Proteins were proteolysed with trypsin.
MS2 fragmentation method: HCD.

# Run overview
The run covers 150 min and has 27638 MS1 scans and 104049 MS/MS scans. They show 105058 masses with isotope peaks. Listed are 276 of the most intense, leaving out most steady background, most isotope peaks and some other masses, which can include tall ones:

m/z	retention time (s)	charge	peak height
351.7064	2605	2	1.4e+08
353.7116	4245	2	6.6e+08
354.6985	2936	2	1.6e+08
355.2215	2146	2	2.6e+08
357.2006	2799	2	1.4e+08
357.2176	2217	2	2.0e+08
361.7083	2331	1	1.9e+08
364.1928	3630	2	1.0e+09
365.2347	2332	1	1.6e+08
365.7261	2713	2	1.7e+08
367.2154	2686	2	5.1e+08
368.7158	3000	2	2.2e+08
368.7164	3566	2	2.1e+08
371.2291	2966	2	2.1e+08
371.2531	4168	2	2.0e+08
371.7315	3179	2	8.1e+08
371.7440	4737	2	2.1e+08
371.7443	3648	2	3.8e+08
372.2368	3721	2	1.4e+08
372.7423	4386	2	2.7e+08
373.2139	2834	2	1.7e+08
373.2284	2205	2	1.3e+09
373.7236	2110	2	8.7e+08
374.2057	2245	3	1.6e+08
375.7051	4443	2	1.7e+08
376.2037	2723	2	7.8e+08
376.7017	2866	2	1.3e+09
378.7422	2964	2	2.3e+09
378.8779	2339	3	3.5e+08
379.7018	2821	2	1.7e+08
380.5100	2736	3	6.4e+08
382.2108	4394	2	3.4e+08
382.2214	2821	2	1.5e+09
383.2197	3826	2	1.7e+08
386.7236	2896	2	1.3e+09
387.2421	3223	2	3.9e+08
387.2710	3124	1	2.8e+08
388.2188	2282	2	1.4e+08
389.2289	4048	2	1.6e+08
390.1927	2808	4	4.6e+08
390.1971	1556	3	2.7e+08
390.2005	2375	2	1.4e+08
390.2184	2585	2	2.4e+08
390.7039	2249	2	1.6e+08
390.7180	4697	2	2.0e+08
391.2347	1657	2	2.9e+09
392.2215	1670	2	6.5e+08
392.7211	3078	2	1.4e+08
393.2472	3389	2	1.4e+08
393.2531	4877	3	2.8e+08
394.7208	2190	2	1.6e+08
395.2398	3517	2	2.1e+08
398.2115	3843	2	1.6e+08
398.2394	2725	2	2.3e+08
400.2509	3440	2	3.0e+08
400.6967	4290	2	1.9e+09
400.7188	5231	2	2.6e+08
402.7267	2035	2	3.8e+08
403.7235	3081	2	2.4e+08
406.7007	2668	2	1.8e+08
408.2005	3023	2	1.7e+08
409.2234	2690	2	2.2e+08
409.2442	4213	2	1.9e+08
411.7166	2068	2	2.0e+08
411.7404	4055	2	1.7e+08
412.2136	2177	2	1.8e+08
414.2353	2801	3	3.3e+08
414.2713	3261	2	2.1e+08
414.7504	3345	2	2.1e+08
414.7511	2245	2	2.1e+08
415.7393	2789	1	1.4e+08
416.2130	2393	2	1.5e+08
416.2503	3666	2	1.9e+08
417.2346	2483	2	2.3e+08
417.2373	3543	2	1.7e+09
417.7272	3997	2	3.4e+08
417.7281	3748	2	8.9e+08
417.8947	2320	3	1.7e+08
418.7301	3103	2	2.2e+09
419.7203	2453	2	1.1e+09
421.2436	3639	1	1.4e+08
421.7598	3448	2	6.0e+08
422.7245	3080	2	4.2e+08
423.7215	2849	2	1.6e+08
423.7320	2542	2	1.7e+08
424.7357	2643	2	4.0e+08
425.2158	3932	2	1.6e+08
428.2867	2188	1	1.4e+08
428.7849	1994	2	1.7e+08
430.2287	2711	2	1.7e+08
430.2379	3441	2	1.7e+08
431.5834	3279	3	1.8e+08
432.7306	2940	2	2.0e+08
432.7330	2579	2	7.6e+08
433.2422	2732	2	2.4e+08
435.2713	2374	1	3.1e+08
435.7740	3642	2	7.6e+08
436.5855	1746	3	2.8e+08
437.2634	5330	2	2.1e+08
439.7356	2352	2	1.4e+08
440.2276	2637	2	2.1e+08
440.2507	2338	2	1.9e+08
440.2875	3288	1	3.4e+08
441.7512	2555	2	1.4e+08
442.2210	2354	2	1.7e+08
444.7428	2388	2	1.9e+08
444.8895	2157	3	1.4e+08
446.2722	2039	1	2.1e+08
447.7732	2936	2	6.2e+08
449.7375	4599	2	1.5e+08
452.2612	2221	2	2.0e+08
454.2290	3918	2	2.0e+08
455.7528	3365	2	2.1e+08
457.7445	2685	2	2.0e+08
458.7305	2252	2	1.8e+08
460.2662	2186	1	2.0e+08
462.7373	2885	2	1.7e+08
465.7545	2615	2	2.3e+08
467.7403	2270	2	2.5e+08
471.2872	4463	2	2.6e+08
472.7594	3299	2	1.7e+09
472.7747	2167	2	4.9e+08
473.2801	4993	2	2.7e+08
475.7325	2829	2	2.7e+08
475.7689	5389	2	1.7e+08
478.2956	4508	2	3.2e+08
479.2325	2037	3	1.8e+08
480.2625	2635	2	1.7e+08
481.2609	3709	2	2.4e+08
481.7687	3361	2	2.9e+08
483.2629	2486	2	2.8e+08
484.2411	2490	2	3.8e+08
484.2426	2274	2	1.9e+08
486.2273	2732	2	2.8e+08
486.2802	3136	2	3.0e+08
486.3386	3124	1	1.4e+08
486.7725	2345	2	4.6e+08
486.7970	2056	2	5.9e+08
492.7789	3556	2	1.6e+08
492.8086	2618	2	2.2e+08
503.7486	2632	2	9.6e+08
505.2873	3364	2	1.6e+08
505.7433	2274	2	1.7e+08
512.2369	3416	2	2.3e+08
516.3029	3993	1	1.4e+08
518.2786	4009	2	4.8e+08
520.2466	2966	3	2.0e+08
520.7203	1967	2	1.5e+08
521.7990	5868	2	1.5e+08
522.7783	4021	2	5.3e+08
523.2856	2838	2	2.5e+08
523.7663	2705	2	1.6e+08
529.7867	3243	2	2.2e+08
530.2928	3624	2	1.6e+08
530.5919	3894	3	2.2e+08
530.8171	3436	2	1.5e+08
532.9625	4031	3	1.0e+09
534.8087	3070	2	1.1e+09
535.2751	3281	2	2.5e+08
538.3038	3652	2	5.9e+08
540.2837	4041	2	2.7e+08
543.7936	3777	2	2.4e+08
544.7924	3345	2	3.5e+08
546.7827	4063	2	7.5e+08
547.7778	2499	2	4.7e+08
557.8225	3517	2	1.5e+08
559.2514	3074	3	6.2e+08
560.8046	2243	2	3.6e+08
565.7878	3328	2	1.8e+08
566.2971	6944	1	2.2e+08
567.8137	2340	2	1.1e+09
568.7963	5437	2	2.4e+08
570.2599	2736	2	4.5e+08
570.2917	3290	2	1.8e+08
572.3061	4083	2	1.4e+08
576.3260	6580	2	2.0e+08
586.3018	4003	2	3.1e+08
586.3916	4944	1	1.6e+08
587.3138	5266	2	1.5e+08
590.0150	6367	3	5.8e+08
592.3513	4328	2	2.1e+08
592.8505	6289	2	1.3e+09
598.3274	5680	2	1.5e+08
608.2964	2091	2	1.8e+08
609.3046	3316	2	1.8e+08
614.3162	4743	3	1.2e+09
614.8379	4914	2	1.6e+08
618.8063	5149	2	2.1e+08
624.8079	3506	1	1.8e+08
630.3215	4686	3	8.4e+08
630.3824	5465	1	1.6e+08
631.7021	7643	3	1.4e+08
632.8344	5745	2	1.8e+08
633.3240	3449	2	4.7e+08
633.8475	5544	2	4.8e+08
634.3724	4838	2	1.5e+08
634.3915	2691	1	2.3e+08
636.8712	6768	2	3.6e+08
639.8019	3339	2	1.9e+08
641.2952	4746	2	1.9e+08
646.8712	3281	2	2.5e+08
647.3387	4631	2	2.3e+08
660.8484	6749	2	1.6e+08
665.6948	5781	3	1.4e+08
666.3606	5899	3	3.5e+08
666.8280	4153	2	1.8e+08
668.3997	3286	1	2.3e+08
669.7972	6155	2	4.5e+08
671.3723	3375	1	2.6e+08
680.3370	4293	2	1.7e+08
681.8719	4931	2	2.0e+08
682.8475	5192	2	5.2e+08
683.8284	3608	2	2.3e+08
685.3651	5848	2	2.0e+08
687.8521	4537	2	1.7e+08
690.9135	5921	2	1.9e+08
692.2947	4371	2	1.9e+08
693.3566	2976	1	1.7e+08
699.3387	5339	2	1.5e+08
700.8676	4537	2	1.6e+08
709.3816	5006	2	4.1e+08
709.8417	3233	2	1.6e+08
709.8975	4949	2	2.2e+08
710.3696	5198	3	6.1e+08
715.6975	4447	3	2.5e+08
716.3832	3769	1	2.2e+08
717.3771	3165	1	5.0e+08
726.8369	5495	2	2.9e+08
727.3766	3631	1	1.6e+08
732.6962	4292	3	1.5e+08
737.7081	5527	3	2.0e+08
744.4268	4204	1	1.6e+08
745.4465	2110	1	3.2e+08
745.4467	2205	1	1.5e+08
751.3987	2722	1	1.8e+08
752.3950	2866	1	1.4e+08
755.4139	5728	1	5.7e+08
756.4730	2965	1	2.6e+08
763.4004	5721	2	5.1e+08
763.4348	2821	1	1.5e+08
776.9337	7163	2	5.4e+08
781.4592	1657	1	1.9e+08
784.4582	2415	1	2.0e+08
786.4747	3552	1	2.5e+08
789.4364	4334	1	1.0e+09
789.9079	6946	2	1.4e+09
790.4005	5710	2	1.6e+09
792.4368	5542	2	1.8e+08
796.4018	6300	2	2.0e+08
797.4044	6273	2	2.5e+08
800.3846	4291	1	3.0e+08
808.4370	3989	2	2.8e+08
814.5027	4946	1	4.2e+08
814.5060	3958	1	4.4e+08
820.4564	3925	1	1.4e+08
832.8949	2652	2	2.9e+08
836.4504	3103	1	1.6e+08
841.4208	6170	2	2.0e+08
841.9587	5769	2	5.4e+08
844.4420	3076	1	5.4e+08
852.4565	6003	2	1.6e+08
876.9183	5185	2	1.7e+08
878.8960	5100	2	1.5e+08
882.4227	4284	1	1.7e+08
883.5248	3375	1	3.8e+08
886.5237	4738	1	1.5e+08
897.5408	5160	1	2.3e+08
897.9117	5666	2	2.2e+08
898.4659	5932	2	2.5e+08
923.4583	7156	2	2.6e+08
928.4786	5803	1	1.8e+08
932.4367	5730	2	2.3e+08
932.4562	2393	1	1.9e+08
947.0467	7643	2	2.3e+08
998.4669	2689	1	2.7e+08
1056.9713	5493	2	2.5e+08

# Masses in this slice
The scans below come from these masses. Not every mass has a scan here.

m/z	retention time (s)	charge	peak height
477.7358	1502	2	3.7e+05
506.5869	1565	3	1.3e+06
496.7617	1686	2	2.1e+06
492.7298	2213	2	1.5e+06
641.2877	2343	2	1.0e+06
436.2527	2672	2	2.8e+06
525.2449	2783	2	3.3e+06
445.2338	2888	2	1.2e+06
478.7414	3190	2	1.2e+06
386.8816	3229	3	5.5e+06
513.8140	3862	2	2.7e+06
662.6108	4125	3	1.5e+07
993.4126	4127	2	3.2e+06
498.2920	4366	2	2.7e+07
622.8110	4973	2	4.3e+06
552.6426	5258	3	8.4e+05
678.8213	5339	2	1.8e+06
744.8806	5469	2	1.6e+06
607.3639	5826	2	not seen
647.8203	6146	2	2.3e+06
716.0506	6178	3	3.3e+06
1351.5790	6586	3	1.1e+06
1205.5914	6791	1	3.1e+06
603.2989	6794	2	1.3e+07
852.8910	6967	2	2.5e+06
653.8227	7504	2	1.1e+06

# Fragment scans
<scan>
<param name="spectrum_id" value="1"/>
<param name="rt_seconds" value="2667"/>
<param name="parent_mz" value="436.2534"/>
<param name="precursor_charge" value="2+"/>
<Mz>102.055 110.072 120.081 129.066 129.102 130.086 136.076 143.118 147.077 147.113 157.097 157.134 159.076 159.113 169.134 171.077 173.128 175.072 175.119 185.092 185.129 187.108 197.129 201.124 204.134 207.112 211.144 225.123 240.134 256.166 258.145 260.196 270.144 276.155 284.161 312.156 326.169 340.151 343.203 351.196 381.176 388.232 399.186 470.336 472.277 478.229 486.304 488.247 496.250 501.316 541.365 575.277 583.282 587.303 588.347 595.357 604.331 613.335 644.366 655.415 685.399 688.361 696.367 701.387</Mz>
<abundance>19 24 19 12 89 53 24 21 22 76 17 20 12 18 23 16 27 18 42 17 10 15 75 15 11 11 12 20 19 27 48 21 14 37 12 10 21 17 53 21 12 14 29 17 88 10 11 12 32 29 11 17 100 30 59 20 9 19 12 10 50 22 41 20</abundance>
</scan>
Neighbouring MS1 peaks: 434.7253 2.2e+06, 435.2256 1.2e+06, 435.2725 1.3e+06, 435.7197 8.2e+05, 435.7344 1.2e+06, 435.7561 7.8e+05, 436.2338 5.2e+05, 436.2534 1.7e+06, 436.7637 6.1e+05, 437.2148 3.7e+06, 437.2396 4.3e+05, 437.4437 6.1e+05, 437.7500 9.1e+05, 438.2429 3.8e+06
Fragment ions:
m/z 175.119: y1 +R
m/z 388.232: y3 +VN
m/z 501.316: y4 +L
m/z 588.347: y5 +S
m/z 685.399: y6 +P
m/z 343.203: y6++
m/z 187.108: b2 +VS
m/z 284.161: b3 +P
m/z 159.113: a2
m/z 256.166: a3
Candidate: VSPSLVNR
Conf.: fairly confident, 95%

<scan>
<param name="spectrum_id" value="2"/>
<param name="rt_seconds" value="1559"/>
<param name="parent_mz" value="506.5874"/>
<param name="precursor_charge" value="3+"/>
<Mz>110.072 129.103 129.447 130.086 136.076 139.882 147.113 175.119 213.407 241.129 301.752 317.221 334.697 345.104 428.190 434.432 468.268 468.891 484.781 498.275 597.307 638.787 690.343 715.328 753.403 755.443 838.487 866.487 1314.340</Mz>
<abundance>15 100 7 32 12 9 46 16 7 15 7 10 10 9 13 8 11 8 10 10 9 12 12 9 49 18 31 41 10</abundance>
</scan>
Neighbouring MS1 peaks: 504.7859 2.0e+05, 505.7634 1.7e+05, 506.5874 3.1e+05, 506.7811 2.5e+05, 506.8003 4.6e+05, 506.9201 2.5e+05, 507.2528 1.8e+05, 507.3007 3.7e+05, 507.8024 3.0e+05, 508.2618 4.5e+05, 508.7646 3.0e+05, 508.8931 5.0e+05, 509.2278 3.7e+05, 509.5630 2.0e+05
Fragment ions: no assignments
Candidate: no confident match
A peptide near this m/z would explain some peaks: TRPQNVGIK, charge 2, m/z 506.80; its peaks: y1 147.113, y3 317.221, b5 597.307, b7 753.403, y7 755.443, b8 866.487

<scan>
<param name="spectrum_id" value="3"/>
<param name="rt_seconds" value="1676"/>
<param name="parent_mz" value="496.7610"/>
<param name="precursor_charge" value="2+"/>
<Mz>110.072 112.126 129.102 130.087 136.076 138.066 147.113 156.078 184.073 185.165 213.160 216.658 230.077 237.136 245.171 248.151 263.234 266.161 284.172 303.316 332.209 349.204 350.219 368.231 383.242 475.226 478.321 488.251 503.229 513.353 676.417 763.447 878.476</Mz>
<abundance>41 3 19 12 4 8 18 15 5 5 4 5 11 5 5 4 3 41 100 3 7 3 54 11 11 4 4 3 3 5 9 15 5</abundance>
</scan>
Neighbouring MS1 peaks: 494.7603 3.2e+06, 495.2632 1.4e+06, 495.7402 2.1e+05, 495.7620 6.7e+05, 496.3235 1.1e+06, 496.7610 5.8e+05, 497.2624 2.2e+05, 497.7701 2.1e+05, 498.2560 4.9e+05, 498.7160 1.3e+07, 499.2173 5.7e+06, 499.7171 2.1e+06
Fragment ions:
m/z 147.113: y1 +K
m/z 513.353: y4 +RPI
m/z 676.417: y5 +Y
m/z 763.447: y6 +S
m/z 878.476: y7 +D
m/z 230.077: b2 +ND
m/z 129.102: y1-H2O
m/z 130.087: y1-NH3
m/z 488.251: prec-NH3++
m/z 136.076: Imm-Y
Candidate: NDSYRPIK
Conf.: confident, 99%

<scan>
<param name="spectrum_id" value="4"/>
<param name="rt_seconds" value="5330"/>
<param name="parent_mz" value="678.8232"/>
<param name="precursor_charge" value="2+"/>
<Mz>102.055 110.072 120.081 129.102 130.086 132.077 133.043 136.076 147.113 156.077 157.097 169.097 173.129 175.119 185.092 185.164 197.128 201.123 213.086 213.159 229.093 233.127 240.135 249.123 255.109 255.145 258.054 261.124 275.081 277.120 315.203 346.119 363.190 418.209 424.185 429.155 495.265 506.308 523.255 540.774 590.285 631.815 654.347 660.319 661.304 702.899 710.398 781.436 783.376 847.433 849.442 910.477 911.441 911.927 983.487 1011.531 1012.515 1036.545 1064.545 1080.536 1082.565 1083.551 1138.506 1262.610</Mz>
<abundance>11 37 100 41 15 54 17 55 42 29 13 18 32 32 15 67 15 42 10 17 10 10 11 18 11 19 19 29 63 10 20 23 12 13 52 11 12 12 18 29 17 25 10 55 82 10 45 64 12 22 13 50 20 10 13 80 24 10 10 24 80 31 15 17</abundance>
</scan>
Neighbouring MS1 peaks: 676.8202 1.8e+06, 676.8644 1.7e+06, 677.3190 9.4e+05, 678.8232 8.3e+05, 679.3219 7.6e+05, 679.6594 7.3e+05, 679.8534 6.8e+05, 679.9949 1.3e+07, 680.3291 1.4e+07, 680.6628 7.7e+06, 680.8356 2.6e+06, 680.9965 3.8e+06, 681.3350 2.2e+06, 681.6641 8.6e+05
Fragment ions:
m/z 175.119: y1 +R
m/z 506.308: y4 +FAI
m/z 710.398: y6 +GF
m/z 781.436: y7 +A
m/z 910.477: y8 +E
m/z 1011.531: y9 +T
m/z 1082.565: y10 +A
m/z 275.081: b2 +NC[+57.0215]
m/z 346.119: b3 +A
m/z 1064.545: y10-H2O
m/z 258.054: b2-NH3
m/z 429.155: b4-H2O
m/z 102.055: Imm-E
m/z 120.081: Imm-F
m/z 133.043: Imm-C(cam)
Candidate: NC[+57.0215]ATEAGFFAIR
Conf.: confident, 99%

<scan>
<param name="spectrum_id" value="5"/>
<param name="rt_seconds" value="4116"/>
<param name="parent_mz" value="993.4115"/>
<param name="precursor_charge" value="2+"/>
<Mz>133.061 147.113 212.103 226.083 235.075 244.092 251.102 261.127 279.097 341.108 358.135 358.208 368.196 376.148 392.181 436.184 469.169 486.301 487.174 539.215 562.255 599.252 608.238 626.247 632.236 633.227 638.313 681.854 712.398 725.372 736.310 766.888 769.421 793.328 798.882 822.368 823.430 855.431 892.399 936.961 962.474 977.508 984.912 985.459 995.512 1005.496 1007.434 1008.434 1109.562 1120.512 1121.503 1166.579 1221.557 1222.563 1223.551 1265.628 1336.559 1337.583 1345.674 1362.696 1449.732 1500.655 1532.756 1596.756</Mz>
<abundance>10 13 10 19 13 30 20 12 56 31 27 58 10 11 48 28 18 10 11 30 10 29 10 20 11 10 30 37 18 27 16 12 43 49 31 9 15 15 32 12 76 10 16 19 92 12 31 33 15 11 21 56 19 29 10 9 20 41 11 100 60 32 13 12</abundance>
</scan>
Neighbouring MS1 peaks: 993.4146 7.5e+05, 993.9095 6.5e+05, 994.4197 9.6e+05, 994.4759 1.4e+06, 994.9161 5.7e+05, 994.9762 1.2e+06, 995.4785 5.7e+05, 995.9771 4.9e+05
Fragment ions:
m/z 147.113: y1 +K
m/z 436.184: y3 +C[+57.0215]E
m/z 599.252: y4 +Y
m/z 736.310: y5 +H
m/z 793.328: y6 +G
m/z 892.399: y7 +V
m/z 1007.434: y8 +D
m/z 1120.512: y9 +L
m/z 1221.557: y10 +T
m/z 244.092: b2 +EN
m/z 487.174: b4 +DQ
m/z 226.083: b2-H2O
m/z 341.108: b3-H2O
m/z 469.169: b4-H2O
m/z 632.236: b5-H2O
m/z 984.912: prec-NH3++
m/z 358.135: int(NDQ)
m/z 1008.434: y8 isotope
m/z 1222.563: y10 isotope
Candidate: ENDQYDTLDVGHYC[+57.0215]EK
Conf.: confident, 99%

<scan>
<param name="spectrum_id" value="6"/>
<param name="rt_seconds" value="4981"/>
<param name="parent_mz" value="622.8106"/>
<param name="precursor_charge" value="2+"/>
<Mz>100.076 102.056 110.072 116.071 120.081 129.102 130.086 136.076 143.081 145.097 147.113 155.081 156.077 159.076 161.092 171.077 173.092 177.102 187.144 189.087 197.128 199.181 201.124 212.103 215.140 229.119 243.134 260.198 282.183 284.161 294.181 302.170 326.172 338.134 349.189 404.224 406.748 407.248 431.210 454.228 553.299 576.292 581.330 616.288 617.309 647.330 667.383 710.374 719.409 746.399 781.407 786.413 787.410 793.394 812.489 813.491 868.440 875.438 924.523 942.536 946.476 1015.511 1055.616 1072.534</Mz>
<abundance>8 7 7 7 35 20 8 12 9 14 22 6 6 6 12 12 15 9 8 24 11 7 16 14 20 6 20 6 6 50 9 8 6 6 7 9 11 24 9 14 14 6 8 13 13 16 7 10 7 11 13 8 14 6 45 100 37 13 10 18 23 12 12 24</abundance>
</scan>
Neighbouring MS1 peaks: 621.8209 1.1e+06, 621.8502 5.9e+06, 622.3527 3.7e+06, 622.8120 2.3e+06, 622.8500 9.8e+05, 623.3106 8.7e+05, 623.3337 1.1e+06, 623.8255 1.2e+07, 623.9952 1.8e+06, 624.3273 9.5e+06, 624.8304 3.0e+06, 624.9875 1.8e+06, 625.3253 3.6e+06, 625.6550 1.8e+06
Fragment ions:
m/z 147.113: y1 +K
m/z 294.181: y2 +F
m/z 581.330: y5 +SSL
m/z 710.374: y6 +E
m/z 781.407: y7 +A
m/z 868.440: y8 +S
m/z 1015.511: y9 +F
m/z 1072.534: y10 +G
m/z 173.092: b2 +AT
m/z 129.102: y1-H2O
m/z 130.086: y1-NH3
m/z 155.081: b2-H2O
m/z 212.103: b3-H2O
m/z 145.097: a2
m/z 102.056: Imm-E
m/z 120.081: Imm-F
Candidate: ATGFSAESSLFK
Conf.: confident, 99%

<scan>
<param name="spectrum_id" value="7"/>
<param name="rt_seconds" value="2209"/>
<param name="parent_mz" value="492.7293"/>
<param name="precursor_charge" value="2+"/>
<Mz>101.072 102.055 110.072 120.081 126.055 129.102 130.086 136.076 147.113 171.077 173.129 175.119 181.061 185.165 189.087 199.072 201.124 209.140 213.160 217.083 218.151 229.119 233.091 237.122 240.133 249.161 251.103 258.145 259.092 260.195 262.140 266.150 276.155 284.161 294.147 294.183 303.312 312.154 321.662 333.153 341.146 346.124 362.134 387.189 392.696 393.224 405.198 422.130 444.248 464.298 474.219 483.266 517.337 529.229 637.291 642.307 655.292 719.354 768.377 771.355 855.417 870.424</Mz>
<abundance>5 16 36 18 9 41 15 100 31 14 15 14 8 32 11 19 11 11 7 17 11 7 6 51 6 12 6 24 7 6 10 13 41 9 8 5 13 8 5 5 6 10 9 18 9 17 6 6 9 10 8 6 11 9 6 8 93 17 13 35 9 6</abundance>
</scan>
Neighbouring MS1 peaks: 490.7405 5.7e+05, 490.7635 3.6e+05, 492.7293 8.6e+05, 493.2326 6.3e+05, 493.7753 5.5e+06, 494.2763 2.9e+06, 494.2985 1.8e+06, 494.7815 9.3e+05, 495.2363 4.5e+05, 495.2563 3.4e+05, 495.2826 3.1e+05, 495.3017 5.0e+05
Fragment ions:
m/z 147.113: y1 +K
m/z 276.155: y2 +E
m/z 405.198: y3 +E
m/z 655.292: y5 +YS
m/z 768.377: y6 +I
m/z 855.417: y7 +S
m/z 217.083: b2 +ES
m/z 129.102: y1-H2O
m/z 130.086: y1-NH3
m/z 258.145: y2-H2O
m/z 387.189: y3-H2O
m/z 474.219: y4-H2O
m/z 199.072: b2-H2O
m/z 312.154: b3-H2O
m/z 102.055: a1
m/z 189.087: a2
m/z 173.129: int(SI-CO)
m/z 201.124: int(SI)
m/z 233.091: int(YS-H2O)
m/z 251.103: int(YS)
m/z 259.092: int(EE)
m/z 346.124: int(SEE)
m/z 136.076: Imm-Y
Candidate: ESIYSEEK
Conf.: confident, 99%

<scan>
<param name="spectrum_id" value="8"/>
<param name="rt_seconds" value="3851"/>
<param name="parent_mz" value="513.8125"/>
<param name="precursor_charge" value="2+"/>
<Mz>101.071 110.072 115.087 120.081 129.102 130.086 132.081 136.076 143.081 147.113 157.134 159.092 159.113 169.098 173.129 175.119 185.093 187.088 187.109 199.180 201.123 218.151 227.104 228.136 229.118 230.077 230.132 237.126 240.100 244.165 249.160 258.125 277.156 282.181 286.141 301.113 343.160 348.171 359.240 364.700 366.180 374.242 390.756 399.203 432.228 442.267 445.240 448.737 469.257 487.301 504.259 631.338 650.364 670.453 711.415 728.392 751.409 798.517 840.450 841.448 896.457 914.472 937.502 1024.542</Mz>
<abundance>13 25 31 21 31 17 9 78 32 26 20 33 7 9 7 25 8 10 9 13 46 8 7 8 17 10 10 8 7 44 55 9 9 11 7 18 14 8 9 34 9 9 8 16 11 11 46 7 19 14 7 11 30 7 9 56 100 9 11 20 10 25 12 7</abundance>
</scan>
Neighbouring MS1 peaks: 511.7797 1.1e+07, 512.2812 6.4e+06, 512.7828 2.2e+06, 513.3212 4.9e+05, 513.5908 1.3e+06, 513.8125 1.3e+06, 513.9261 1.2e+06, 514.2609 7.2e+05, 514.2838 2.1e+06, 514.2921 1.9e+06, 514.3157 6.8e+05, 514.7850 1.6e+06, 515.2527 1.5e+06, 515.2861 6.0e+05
Fragment ions:
m/z 147.113: y1 +K
m/z 244.165: y2 +P
m/z 670.453: y6
m/z 798.517: y7 +Q
m/z 229.118: b2 +VE
m/z 129.102: y1-H2O
m/z 130.086: y1-NH3
m/z 390.756: y7-H2O++
m/z 201.123: a2
m/z 101.071: Imm-Q
Candidate: VEQTVLIPK
Conf.: fairly confident, 90%

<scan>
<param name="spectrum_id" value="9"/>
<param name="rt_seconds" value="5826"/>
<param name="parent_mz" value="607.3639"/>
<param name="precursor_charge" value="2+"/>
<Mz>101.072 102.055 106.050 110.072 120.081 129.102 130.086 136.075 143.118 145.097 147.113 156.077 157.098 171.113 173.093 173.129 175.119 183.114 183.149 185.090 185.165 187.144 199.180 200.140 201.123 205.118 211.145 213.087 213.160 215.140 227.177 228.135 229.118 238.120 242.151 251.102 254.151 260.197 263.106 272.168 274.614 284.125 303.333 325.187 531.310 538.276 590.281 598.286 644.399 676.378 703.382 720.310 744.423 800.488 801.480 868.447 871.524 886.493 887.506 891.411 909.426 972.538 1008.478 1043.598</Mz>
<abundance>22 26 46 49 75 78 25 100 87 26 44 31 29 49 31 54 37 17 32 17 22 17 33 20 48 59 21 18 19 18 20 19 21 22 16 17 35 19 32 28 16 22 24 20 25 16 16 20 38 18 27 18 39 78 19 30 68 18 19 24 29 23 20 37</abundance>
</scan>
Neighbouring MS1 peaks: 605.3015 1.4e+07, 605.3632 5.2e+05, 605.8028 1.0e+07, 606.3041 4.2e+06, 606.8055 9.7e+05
Fragment ions:
m/z 147.113: y1 +K
m/z 260.197: y2 +I
m/z 531.310: y5 +GDV
m/z 644.399: y6 +L
m/z 800.488: y8 +GV
m/z 871.524: y9 +A
m/z 1043.598: y11 +TA
m/z 171.113: b2 +AV
m/z 129.102: y1-H2O
m/z 130.086: y1-NH3
m/z 254.151: b3-H2O
m/z 325.187: b4-H2O
m/z 143.118: a2
m/z 228.135: int(AGV)
Candidate: AVTAAGVLGDVIK
Conf.: confident, 99%

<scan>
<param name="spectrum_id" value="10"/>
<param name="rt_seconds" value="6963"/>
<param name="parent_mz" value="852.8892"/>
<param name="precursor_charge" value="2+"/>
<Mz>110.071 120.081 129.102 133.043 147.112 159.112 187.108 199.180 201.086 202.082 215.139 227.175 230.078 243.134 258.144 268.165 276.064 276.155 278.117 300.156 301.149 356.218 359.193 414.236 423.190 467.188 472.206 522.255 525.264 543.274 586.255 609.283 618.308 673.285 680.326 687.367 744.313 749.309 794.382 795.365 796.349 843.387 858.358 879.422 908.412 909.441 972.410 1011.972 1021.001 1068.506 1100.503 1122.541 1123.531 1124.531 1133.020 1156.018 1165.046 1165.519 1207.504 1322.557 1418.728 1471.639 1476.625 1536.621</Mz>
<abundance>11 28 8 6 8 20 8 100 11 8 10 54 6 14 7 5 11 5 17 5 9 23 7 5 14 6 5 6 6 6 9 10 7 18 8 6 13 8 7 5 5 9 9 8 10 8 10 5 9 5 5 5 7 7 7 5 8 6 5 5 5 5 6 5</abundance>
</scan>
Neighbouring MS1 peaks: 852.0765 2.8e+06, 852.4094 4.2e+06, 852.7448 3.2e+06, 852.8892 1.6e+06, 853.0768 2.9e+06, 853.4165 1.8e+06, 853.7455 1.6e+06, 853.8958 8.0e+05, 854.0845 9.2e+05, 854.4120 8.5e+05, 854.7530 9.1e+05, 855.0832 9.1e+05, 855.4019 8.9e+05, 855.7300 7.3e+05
Fragment ions:
m/z 278.117: y2 +C[+57.0215]V
m/z 749.309: y7
m/z 201.086: b2 +AE
m/z 300.156: b3 +V
m/z 843.387: b9
m/z 133.043: Imm-C(cam)
Candidate: AEVSDVGNAILDGADC[+57.0215]V
Conf.: leaning, 75%
Other possibilities: none of these (doubtful, 25%)

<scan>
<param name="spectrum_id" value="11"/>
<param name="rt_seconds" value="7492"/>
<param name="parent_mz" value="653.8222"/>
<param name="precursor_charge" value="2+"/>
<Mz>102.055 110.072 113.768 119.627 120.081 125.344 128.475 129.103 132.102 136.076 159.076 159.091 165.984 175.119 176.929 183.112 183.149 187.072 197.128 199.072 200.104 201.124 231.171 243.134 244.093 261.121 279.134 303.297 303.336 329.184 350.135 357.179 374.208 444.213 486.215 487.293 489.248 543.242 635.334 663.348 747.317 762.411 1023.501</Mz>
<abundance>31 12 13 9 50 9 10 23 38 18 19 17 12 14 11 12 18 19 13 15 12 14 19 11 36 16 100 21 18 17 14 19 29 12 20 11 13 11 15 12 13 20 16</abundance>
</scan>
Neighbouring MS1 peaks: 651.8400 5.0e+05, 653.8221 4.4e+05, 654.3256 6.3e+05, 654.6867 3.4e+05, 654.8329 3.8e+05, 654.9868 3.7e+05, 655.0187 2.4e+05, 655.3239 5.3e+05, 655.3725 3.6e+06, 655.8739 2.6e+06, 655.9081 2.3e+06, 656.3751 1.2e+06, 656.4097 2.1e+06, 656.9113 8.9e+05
Fragment ions:
m/z 132.102: y1 +L
m/z 231.171: y2 +V
m/z 187.072: b2 +DA
m/z 244.093: b3 +G
m/z 357.179: b4 +L
m/z 444.213: b5 +S
m/z 747.317: b8 +TSD
m/z 159.076: a2
m/z 329.184: a4
m/z 102.055: Imm-E
Candidate: DAGLSTSDISEVL
Conf.: confident, 99%

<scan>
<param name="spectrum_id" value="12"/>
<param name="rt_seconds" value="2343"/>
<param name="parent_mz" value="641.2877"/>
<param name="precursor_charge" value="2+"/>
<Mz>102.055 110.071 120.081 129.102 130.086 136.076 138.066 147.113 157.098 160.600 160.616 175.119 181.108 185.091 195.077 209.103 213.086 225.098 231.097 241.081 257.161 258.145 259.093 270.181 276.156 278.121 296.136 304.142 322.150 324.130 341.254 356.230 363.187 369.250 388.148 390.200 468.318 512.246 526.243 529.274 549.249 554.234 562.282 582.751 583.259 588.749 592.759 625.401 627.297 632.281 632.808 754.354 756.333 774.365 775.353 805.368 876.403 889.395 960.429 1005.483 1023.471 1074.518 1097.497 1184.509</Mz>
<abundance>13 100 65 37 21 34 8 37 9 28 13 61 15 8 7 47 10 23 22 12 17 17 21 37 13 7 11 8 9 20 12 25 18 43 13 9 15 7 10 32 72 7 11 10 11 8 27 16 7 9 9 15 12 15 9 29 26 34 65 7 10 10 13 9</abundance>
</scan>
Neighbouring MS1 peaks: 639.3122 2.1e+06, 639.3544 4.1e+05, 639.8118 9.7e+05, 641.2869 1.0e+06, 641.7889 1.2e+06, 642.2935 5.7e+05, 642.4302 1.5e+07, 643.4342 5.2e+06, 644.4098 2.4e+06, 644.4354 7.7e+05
Fragment ions:
m/z 147.113: y1 +K
m/z 276.156: y2 +E
m/z 390.200: y3 +N
m/z 562.282: y5 +TA
m/z 805.368: y7 +DQ
m/z 876.403: y8 +A
m/z 1023.471: y9 +F
m/z 512.246: y9++
m/z 259.093: b2 +EE
m/z 129.102: y1-H2O
m/z 130.086: y1-NH3
m/z 258.145: y2-H2O
m/z 241.081: b2-H2O
m/z 388.148: b3-H2O
m/z 102.055: a1
m/z 231.097: a2
m/z 632.281: prec-H2O++
m/z 120.081: Imm-F
Candidate: EEFADQTANEK
Conf.: fairly confident, 95%
Looks chimeric with: PSHADFTYSEK, charge 2, m/z 641.29; its peaks: b2 185.091, b3 322.150, y3 363.187, y5 627.297, b7 756.333, y6 774.365, y7 889.395, y8 960.429, y9 1097.497

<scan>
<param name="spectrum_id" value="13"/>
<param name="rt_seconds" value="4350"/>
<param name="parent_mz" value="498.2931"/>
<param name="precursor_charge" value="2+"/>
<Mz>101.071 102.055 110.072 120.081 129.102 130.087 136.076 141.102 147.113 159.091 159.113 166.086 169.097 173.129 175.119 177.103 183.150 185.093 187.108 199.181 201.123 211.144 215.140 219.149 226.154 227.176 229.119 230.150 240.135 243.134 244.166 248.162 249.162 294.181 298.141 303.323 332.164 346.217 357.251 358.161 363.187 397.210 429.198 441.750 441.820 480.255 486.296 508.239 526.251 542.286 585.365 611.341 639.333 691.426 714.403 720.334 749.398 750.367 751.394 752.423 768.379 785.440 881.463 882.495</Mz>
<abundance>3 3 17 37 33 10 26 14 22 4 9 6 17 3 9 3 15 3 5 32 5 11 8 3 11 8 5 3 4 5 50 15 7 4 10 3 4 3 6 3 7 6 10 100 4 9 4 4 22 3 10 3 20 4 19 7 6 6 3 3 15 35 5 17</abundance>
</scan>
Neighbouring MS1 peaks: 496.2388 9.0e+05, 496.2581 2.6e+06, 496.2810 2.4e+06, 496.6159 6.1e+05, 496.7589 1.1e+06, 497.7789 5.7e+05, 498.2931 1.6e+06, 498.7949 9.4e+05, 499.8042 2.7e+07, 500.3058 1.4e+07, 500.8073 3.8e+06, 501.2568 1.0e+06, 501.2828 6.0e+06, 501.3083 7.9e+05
Fragment ions:
m/z 147.113: y1 +K
m/z 244.166: y2 +P
m/z 357.251: y3 +I
m/z 486.296: y4 +E
m/z 585.365: y5 +V
m/z 714.403: y6 +E
m/z 785.440: y7 +A
m/z 882.495: y8 +P
m/z 441.750: y8++
m/z 211.144: b2 +LP
m/z 639.333: b6
m/z 752.423: b7 +I
m/z 129.102: y1-H2O
m/z 130.087: y1-NH3
m/z 226.154: y2-H2O
m/z 183.150: a2
m/z 611.341: a6
m/z 141.102: int(PA-CO)
m/z 169.097: int(PA)
m/z 201.123: int(EV-CO)
m/z 215.140: int(EI-CO)
m/z 229.119: int(EV)
m/z 243.134: int(EI)
m/z 298.141: int(PAE)
m/z 358.161: int(EVE)
m/z 397.210: int(PAEV)
m/z 429.198: int(AEVE)
m/z 526.251: int(PAEVE)
m/z 102.055: Imm-E
Candidate: LPAEVEIPK
Conf.: confident, 99%

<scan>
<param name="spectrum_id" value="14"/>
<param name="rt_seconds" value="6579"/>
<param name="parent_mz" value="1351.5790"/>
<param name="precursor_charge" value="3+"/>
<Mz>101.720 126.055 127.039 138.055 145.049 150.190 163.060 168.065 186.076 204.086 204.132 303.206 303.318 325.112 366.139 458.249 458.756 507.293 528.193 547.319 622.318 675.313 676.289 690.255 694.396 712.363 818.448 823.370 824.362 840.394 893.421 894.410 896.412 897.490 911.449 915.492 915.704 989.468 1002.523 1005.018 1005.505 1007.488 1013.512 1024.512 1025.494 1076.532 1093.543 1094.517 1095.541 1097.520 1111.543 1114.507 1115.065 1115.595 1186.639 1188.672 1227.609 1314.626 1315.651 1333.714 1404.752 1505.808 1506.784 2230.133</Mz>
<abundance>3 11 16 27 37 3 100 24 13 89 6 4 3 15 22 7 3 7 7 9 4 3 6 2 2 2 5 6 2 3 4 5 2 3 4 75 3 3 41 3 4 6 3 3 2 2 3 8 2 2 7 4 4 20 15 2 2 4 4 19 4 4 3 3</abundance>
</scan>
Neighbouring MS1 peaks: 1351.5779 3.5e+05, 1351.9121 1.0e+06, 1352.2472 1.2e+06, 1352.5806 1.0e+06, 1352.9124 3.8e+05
Fragment ions:
m/z 204.132: y2 +GK
m/z 303.206: y3 +V
m/z 507.293: y5 +GF
m/z 622.318: y6 +D
m/z 818.448: y8 +PV
m/z 915.492: y9 +P
m/z 458.249: y9++
m/z 1002.523: y10 +S
m/z 1115.595: y11 +L
m/z 1186.639: y12 +A
m/z 1333.714: y13 +F
m/z 1404.752: y14 +A
m/z 1505.808: y15 +T
m/z 840.394: b8
m/z 1024.512: b10 +AL
m/z 1111.543: b11 +S
m/z 897.490: y9-H2O
m/z 675.313: b7-H2O
m/z 676.289: b7-NH3
m/z 823.370: b8-NH3
m/z 893.421: b9-H2O
m/z 894.410: b9-NH3
m/z 1007.488: b10-NH3
m/z 1093.543: b11-H2O
m/z 1094.517: b11-NH3
m/z 138.055: HexNAc fragment
m/z 168.065: HexNAc-2H2O
m/z 186.076: HexNAc-H2O
m/z 204.086: HexNAc
m/z 366.139: HexHexNAc
m/z 528.193: Hex2HexNAc
m/z 1013.512: Y0++
m/z 1115.065: Y1++
Candidate: SFAN[+2026.6870]TTAFALSPPVDGFVGK
Conf.: fairly confident, 90%

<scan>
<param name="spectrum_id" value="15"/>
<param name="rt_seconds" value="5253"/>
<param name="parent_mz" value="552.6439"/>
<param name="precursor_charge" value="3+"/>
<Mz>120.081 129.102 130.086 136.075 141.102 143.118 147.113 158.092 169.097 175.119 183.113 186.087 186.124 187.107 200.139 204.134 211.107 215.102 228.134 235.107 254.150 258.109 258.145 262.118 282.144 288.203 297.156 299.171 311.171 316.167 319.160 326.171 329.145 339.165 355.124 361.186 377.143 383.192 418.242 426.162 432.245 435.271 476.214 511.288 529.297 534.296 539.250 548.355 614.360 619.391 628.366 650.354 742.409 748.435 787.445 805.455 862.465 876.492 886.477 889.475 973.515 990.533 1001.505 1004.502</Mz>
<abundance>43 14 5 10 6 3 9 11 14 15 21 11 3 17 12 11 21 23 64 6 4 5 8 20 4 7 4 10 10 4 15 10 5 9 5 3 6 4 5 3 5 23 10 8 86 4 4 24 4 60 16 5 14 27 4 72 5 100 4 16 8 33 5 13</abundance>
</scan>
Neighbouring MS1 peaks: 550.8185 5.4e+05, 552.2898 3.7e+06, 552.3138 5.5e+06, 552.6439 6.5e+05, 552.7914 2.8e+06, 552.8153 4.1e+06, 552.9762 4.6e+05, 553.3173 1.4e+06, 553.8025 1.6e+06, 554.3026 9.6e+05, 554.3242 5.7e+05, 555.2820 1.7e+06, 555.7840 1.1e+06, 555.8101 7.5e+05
Fragment ions:
m/z 147.113: y1 +K
m/z 418.242: y3 +RD
m/z 614.360: y5 +PV
m/z 650.354: y11++
m/z 258.145: b3 +SGL
m/z 129.102: y1-H2O
m/z 130.086: y1-NH3
m/z 299.171: y5-NH3++
m/z 120.081: Imm-F
Candidate: SGLVPAQFIEPVRDK
Conf.: fairly confident, 90%

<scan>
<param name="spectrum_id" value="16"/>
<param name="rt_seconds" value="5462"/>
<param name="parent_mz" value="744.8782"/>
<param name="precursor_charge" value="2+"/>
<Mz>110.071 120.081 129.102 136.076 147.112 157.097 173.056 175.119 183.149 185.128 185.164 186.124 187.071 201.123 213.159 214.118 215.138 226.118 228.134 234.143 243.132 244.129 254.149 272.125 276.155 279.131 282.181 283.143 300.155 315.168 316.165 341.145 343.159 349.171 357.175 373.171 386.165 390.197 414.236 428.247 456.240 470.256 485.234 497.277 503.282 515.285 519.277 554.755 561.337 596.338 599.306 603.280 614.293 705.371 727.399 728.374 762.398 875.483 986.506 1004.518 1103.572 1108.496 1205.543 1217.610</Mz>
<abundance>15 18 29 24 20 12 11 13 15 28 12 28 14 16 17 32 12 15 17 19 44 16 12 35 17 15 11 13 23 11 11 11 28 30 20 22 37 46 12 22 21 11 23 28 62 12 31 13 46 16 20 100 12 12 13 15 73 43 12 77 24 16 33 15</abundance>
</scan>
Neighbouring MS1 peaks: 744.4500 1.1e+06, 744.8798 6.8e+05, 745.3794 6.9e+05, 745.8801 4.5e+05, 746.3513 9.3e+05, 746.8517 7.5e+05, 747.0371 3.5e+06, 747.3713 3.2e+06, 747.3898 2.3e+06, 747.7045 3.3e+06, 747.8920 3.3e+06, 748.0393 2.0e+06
Fragment ions:
m/z 147.112: y1 +K
m/z 234.143: y2 +S
m/z 349.171: y3 +D
m/z 519.277: y5 +GI
m/z 705.371: y7 +SV
m/z 762.398: y8 +G
m/z 875.483: y9 +I
m/z 1004.518: y10 +E
m/z 173.056: b2 +DG
m/z 272.125: b3 +V
m/z 386.165: b4 +N
m/z 485.234: b5 +V
m/z 129.102: y1-H2O
m/z 986.506: y10-H2O
m/z 244.129: a3
m/z 300.155: int(EIG)
m/z 343.159: int(NVE)
m/z 373.171: int(GIDS)
Candidate: DGVNVEIGSVGIDSK
Conf.: confident, 99%

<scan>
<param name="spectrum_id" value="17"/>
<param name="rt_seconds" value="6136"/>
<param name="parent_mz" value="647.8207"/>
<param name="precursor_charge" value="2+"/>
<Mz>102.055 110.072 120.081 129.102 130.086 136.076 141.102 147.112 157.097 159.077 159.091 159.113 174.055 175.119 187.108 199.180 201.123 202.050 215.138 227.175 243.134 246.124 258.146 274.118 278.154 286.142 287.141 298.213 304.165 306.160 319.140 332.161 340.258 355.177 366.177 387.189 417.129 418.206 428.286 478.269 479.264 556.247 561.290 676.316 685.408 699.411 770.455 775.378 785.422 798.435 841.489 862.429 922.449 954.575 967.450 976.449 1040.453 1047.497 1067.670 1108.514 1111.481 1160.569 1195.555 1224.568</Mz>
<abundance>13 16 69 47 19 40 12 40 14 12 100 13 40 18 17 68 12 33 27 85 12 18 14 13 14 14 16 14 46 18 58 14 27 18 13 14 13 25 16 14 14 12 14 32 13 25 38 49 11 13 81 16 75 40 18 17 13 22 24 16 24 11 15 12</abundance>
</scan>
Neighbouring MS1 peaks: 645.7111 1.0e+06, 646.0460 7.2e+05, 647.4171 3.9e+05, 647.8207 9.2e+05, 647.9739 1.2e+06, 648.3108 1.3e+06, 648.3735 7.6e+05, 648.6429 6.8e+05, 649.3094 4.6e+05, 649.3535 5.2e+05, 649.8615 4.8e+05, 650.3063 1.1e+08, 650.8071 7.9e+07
Fragment ions:
m/z 147.112: y1 +K
m/z 561.290: y5
m/z 676.316: y6 +D
m/z 775.378: y7 +V
m/z 922.449: y8 +F
m/z 1108.514: y9 +W
m/z 1195.555: y10 +S
m/z 187.108: b2 +VS
m/z 129.102: y1-H2O
m/z 130.086: y1-NH3
m/z 355.177: b3-H2O
m/z 159.113: a2
m/z 120.081: Imm-F
m/z 159.091: Imm-W
Candidate: VSWFVDDDALK
Conf.: confident, 99%

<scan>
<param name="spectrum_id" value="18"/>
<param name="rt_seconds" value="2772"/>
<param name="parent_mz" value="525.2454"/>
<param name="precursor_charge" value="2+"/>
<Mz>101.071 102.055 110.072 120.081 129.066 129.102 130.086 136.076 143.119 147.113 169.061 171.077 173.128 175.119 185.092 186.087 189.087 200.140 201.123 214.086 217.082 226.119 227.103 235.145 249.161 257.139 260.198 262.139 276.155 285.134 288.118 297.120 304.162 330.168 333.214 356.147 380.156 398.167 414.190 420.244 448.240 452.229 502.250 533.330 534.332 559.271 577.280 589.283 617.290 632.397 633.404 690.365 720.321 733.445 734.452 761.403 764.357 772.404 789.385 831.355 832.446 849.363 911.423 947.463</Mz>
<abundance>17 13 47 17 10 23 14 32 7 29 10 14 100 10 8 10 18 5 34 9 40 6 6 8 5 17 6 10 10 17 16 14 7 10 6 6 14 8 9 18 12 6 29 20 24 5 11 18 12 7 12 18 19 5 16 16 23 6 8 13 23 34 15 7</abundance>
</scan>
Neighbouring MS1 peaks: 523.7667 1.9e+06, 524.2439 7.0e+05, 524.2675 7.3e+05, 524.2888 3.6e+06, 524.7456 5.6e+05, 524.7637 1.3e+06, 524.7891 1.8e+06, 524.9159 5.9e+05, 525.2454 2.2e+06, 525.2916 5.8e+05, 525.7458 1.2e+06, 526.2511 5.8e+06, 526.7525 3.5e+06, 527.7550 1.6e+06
Fragment ions:
m/z 147.113: y1 +K
m/z 276.155: y2 +E
m/z 502.250: y4 +PE
m/z 589.283: y5 +S
m/z 720.321: y6 +M
m/z 849.363: y7 +E
m/z 201.123: b2 +SL
m/z 330.168: b3 +E
m/z 129.102: y1-H2O
m/z 130.086: y1-NH3
m/z 831.355: y7-H2O
m/z 173.128: a2
m/z 356.147: int(PEE)
m/z 102.055: Imm-E
Candidate: SLEMSPEEK
Conf.: confident, 99%
Looks chimeric with: EGQTVISSVK, charge 2, m/z 524.29; its peaks: y3 333.214, y4 420.244, y5 533.330, y6 632.397, y7 733.445

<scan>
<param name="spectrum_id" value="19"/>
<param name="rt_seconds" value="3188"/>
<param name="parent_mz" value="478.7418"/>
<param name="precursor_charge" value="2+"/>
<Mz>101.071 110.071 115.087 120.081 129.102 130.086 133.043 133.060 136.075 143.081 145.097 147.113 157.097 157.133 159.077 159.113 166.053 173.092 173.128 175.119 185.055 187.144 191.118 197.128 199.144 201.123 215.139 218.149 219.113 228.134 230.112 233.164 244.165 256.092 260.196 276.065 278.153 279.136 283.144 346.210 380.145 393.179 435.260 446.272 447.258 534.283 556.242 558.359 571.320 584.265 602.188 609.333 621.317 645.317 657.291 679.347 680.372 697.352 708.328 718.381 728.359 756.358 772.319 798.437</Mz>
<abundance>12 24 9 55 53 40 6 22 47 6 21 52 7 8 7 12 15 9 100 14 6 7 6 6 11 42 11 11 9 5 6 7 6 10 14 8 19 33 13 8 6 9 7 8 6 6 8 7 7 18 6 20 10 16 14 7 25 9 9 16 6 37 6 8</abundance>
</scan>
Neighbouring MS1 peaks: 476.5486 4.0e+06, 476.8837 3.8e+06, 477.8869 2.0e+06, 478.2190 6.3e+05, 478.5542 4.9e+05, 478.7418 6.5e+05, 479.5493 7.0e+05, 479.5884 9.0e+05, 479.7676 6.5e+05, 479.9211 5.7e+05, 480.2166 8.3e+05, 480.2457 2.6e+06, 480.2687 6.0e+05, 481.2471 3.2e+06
Fragment ions:
m/z 147.113: y1 +K
m/z 278.153: y2 +M
m/z 393.179: y3 +D
m/z 556.242: y4 +Y
m/z 657.291: y5 +T
m/z 756.358: y6 +V
m/z 201.123: b2 +TV
m/z 129.102: y1-H2O
m/z 130.086: y1-NH3
m/z 173.128: a2
m/z 380.145: int(TYD)
m/z 136.075: Imm-Y
Candidate: TVVTYDMK
Conf.: confident, 99%

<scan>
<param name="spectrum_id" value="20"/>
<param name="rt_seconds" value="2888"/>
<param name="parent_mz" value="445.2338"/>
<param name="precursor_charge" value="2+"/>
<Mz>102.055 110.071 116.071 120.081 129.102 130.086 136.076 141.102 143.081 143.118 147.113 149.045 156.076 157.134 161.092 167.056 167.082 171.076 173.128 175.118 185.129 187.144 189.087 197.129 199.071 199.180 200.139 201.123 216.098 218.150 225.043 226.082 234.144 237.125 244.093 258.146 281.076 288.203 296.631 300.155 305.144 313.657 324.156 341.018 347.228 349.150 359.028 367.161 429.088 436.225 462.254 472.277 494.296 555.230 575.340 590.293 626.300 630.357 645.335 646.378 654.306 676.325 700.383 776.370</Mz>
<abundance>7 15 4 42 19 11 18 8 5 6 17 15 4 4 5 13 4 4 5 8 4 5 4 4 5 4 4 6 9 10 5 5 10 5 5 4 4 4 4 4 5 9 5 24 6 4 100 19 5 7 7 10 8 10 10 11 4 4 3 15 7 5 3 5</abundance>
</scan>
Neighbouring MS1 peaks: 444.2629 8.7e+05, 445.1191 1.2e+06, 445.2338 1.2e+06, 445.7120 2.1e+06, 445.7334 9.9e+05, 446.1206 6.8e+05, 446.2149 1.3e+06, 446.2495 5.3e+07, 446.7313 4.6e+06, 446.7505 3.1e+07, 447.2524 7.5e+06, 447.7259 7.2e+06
Fragment ions:
m/z 147.113: y1 +K
m/z 234.144: y2 +S
m/z 347.228: y3 +L
m/z 462.254: y4 +D
m/z 575.340: y5 +L
m/z 646.378: y6 +A
m/z 244.093: b2 +NE
m/z 129.102: y1-H2O
m/z 130.086: y1-NH3
m/z 226.082: b2-H2O
m/z 216.098: a2
m/z 436.225: prec-H2O++
m/z 102.055: Imm-E
Candidate: NEALDLSK
Conf.: confident, 99%

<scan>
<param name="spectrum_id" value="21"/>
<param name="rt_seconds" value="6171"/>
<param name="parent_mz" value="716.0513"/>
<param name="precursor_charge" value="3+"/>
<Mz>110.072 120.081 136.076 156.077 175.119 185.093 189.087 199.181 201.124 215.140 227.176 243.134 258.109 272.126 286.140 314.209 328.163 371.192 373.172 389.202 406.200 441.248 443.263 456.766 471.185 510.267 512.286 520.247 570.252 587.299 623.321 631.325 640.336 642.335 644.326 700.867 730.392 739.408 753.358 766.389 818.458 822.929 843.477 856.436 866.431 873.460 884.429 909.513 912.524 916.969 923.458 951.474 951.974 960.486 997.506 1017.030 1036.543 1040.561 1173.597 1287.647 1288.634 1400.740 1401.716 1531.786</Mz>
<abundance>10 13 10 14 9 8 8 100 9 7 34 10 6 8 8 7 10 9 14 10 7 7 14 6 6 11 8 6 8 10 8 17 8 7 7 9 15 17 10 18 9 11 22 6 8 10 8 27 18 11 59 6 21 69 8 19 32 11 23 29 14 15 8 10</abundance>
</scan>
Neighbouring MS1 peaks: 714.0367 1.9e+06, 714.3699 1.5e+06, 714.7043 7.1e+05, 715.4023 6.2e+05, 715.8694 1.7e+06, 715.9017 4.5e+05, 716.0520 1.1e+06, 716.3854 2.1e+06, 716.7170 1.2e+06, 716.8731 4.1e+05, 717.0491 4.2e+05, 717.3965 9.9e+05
Fragment ions:
m/z 175.119: y1 +R
m/z 510.267: y4 +YAT
m/z 753.358: y6 +NE
m/z 866.431: y7 +L
m/z 923.458: y8 +G
m/z 1036.543: y9 +L
m/z 1173.597: y10 +H
m/z 587.299: y10++
m/z 1287.647: y11 +N
m/z 644.326: y11++
m/z 1400.740: y12 +L
m/z 700.867: y12++
m/z 1531.786: y13 +M
m/z 766.389: y13++
m/z 822.929: y14++ +L
m/z 873.460: y15++ +T
m/z 916.969: y16++ +S
m/z 960.486: y17++ +S
m/z 1017.030: y18++ +L
m/z 227.176: b2 +IL
m/z 314.209: b3 +S
m/z 951.474: y17-H2O++
m/z 951.974: y17-NH3++
m/z 199.181: a2
m/z 189.087: int(ST)
m/z 201.124: int(LS)
m/z 215.140: int(TL)
m/z 389.202: int(LSST)
m/z 110.072: Imm-H
m/z 136.076: Imm-Y
Candidate: ILSSTLMLNHLGLNEYATR
Conf.: confident, 99%

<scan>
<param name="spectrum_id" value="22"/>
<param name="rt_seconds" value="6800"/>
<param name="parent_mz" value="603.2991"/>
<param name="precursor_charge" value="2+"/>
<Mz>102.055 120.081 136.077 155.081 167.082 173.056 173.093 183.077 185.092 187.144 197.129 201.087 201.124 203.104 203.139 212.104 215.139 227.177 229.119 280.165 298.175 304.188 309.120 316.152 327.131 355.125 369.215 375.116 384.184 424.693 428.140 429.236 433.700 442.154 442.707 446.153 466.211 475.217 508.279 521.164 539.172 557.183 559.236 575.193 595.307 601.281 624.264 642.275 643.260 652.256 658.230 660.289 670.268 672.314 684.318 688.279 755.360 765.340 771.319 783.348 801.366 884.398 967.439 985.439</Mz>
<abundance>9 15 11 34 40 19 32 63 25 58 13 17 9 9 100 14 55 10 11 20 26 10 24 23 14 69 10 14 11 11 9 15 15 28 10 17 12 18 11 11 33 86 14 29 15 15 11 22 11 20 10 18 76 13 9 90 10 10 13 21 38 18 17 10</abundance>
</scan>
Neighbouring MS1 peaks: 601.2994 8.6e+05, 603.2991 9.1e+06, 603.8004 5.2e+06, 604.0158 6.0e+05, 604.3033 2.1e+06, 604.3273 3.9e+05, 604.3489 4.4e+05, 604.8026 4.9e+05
Fragment ions:
m/z 203.139: y2 +LA
m/z 304.188: y3 +T
m/z 201.087: b2 +EA
m/z 575.193: b6
m/z 688.279: b7 +I
m/z 801.366: b8 +L
m/z 183.077: b2-H2O
m/z 355.125: b4-H2O
m/z 442.154: b5-H2O
m/z 557.183: b6-H2O
m/z 670.268: b7-H2O
m/z 783.348: b8-H2O
m/z 884.398: b9-H2O
m/z 985.439: b10-H2O
m/z 102.055: a1
m/z 173.093: a2
m/z 660.289: a7
m/z 173.056: int(GD)
m/z 185.092: int(TT-H2O)
m/z 187.144: int(LT-CO)
m/z 197.129: int(LT-H2O)
m/z 201.124: int(DI-CO)
m/z 203.104: int(TT)
m/z 215.139: int(LT)
m/z 227.177: int(IL)
m/z 229.119: int(DI)
m/z 316.152: int(SDI)
m/z 375.116: int(GDSD)
m/z 429.236: int(SDIL)
Candidate: EAGDSDILTTLA
Conf.: confident, 99%

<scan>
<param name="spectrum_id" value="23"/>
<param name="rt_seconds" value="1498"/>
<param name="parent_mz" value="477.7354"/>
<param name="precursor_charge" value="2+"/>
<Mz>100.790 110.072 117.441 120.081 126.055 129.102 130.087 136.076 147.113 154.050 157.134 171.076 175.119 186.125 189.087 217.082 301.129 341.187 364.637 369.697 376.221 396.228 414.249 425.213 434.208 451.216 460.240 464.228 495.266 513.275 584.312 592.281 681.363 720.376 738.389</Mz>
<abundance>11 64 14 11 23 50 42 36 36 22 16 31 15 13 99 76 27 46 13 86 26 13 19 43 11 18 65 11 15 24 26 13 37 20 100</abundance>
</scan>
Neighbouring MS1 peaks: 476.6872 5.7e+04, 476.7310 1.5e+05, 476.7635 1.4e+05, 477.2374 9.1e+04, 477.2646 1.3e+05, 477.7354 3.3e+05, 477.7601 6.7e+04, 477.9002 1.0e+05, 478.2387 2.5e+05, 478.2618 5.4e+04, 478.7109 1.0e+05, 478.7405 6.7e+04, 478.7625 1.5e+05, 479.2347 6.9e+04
Fragment ions:
m/z 147.113: y1 +K
m/z 376.221: y4 +TGA
m/z 513.275: y5 +H
m/z 584.312: y6 +A
m/z 681.363: y7 +P
m/z 341.187: y7++
m/z 738.389: y8 +G
m/z 369.697: y8++
m/z 217.082: b2 +SE
m/z 129.102: y1-H2O
m/z 130.087: y1-NH3
m/z 495.266: y5-H2O
m/z 720.376: y8-H2O
m/z 425.213: y9-H2O++
m/z 189.087: a2
m/z 464.228: int(PAHTG)
m/z 110.072: Imm-H
Candidate: SEGPAHTGAK
Conf.: confident, 99%

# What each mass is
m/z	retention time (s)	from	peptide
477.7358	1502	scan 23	SEGPAHTGAK
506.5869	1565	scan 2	unknown
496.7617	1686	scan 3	NDSYRPIK
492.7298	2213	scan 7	ESIYSEEK
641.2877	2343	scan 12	EEFADQTANEK
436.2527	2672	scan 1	VSPSLVNR
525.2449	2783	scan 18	SLEMSPEEK
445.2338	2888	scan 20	NEALDLSK
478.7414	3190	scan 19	TVVTYDMK
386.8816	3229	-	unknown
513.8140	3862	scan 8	VEQTVLIPK
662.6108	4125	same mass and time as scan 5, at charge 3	ENDQYDTLDVGHYC[+57.0215]EK
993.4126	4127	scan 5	ENDQYDTLDVGHYC[+57.0215]EK
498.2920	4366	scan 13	LPAEVEIPK
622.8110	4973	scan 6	ATGFSAESSLFK
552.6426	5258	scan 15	SGLVPAQFIEPVRDK
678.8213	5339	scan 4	NC[+57.0215]ATEAGFFAIR
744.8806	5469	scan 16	DGVNVEIGSVGIDSK
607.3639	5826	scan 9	AVTAAGVLGDVIK
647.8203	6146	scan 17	VSWFVDDDALK
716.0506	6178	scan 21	ILSSTLMLNHLGLNEYATR
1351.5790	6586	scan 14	SFAN[+2026.6870]TTAFALSPPVDGFVGK
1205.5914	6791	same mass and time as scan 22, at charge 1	EAGDSDILTTLA
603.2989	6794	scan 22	EAGDSDILTTLA
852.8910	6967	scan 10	AEVSDVGNAILDGADC[+57.0215]V (uncertain)
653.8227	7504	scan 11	DAGLSTSDISEVL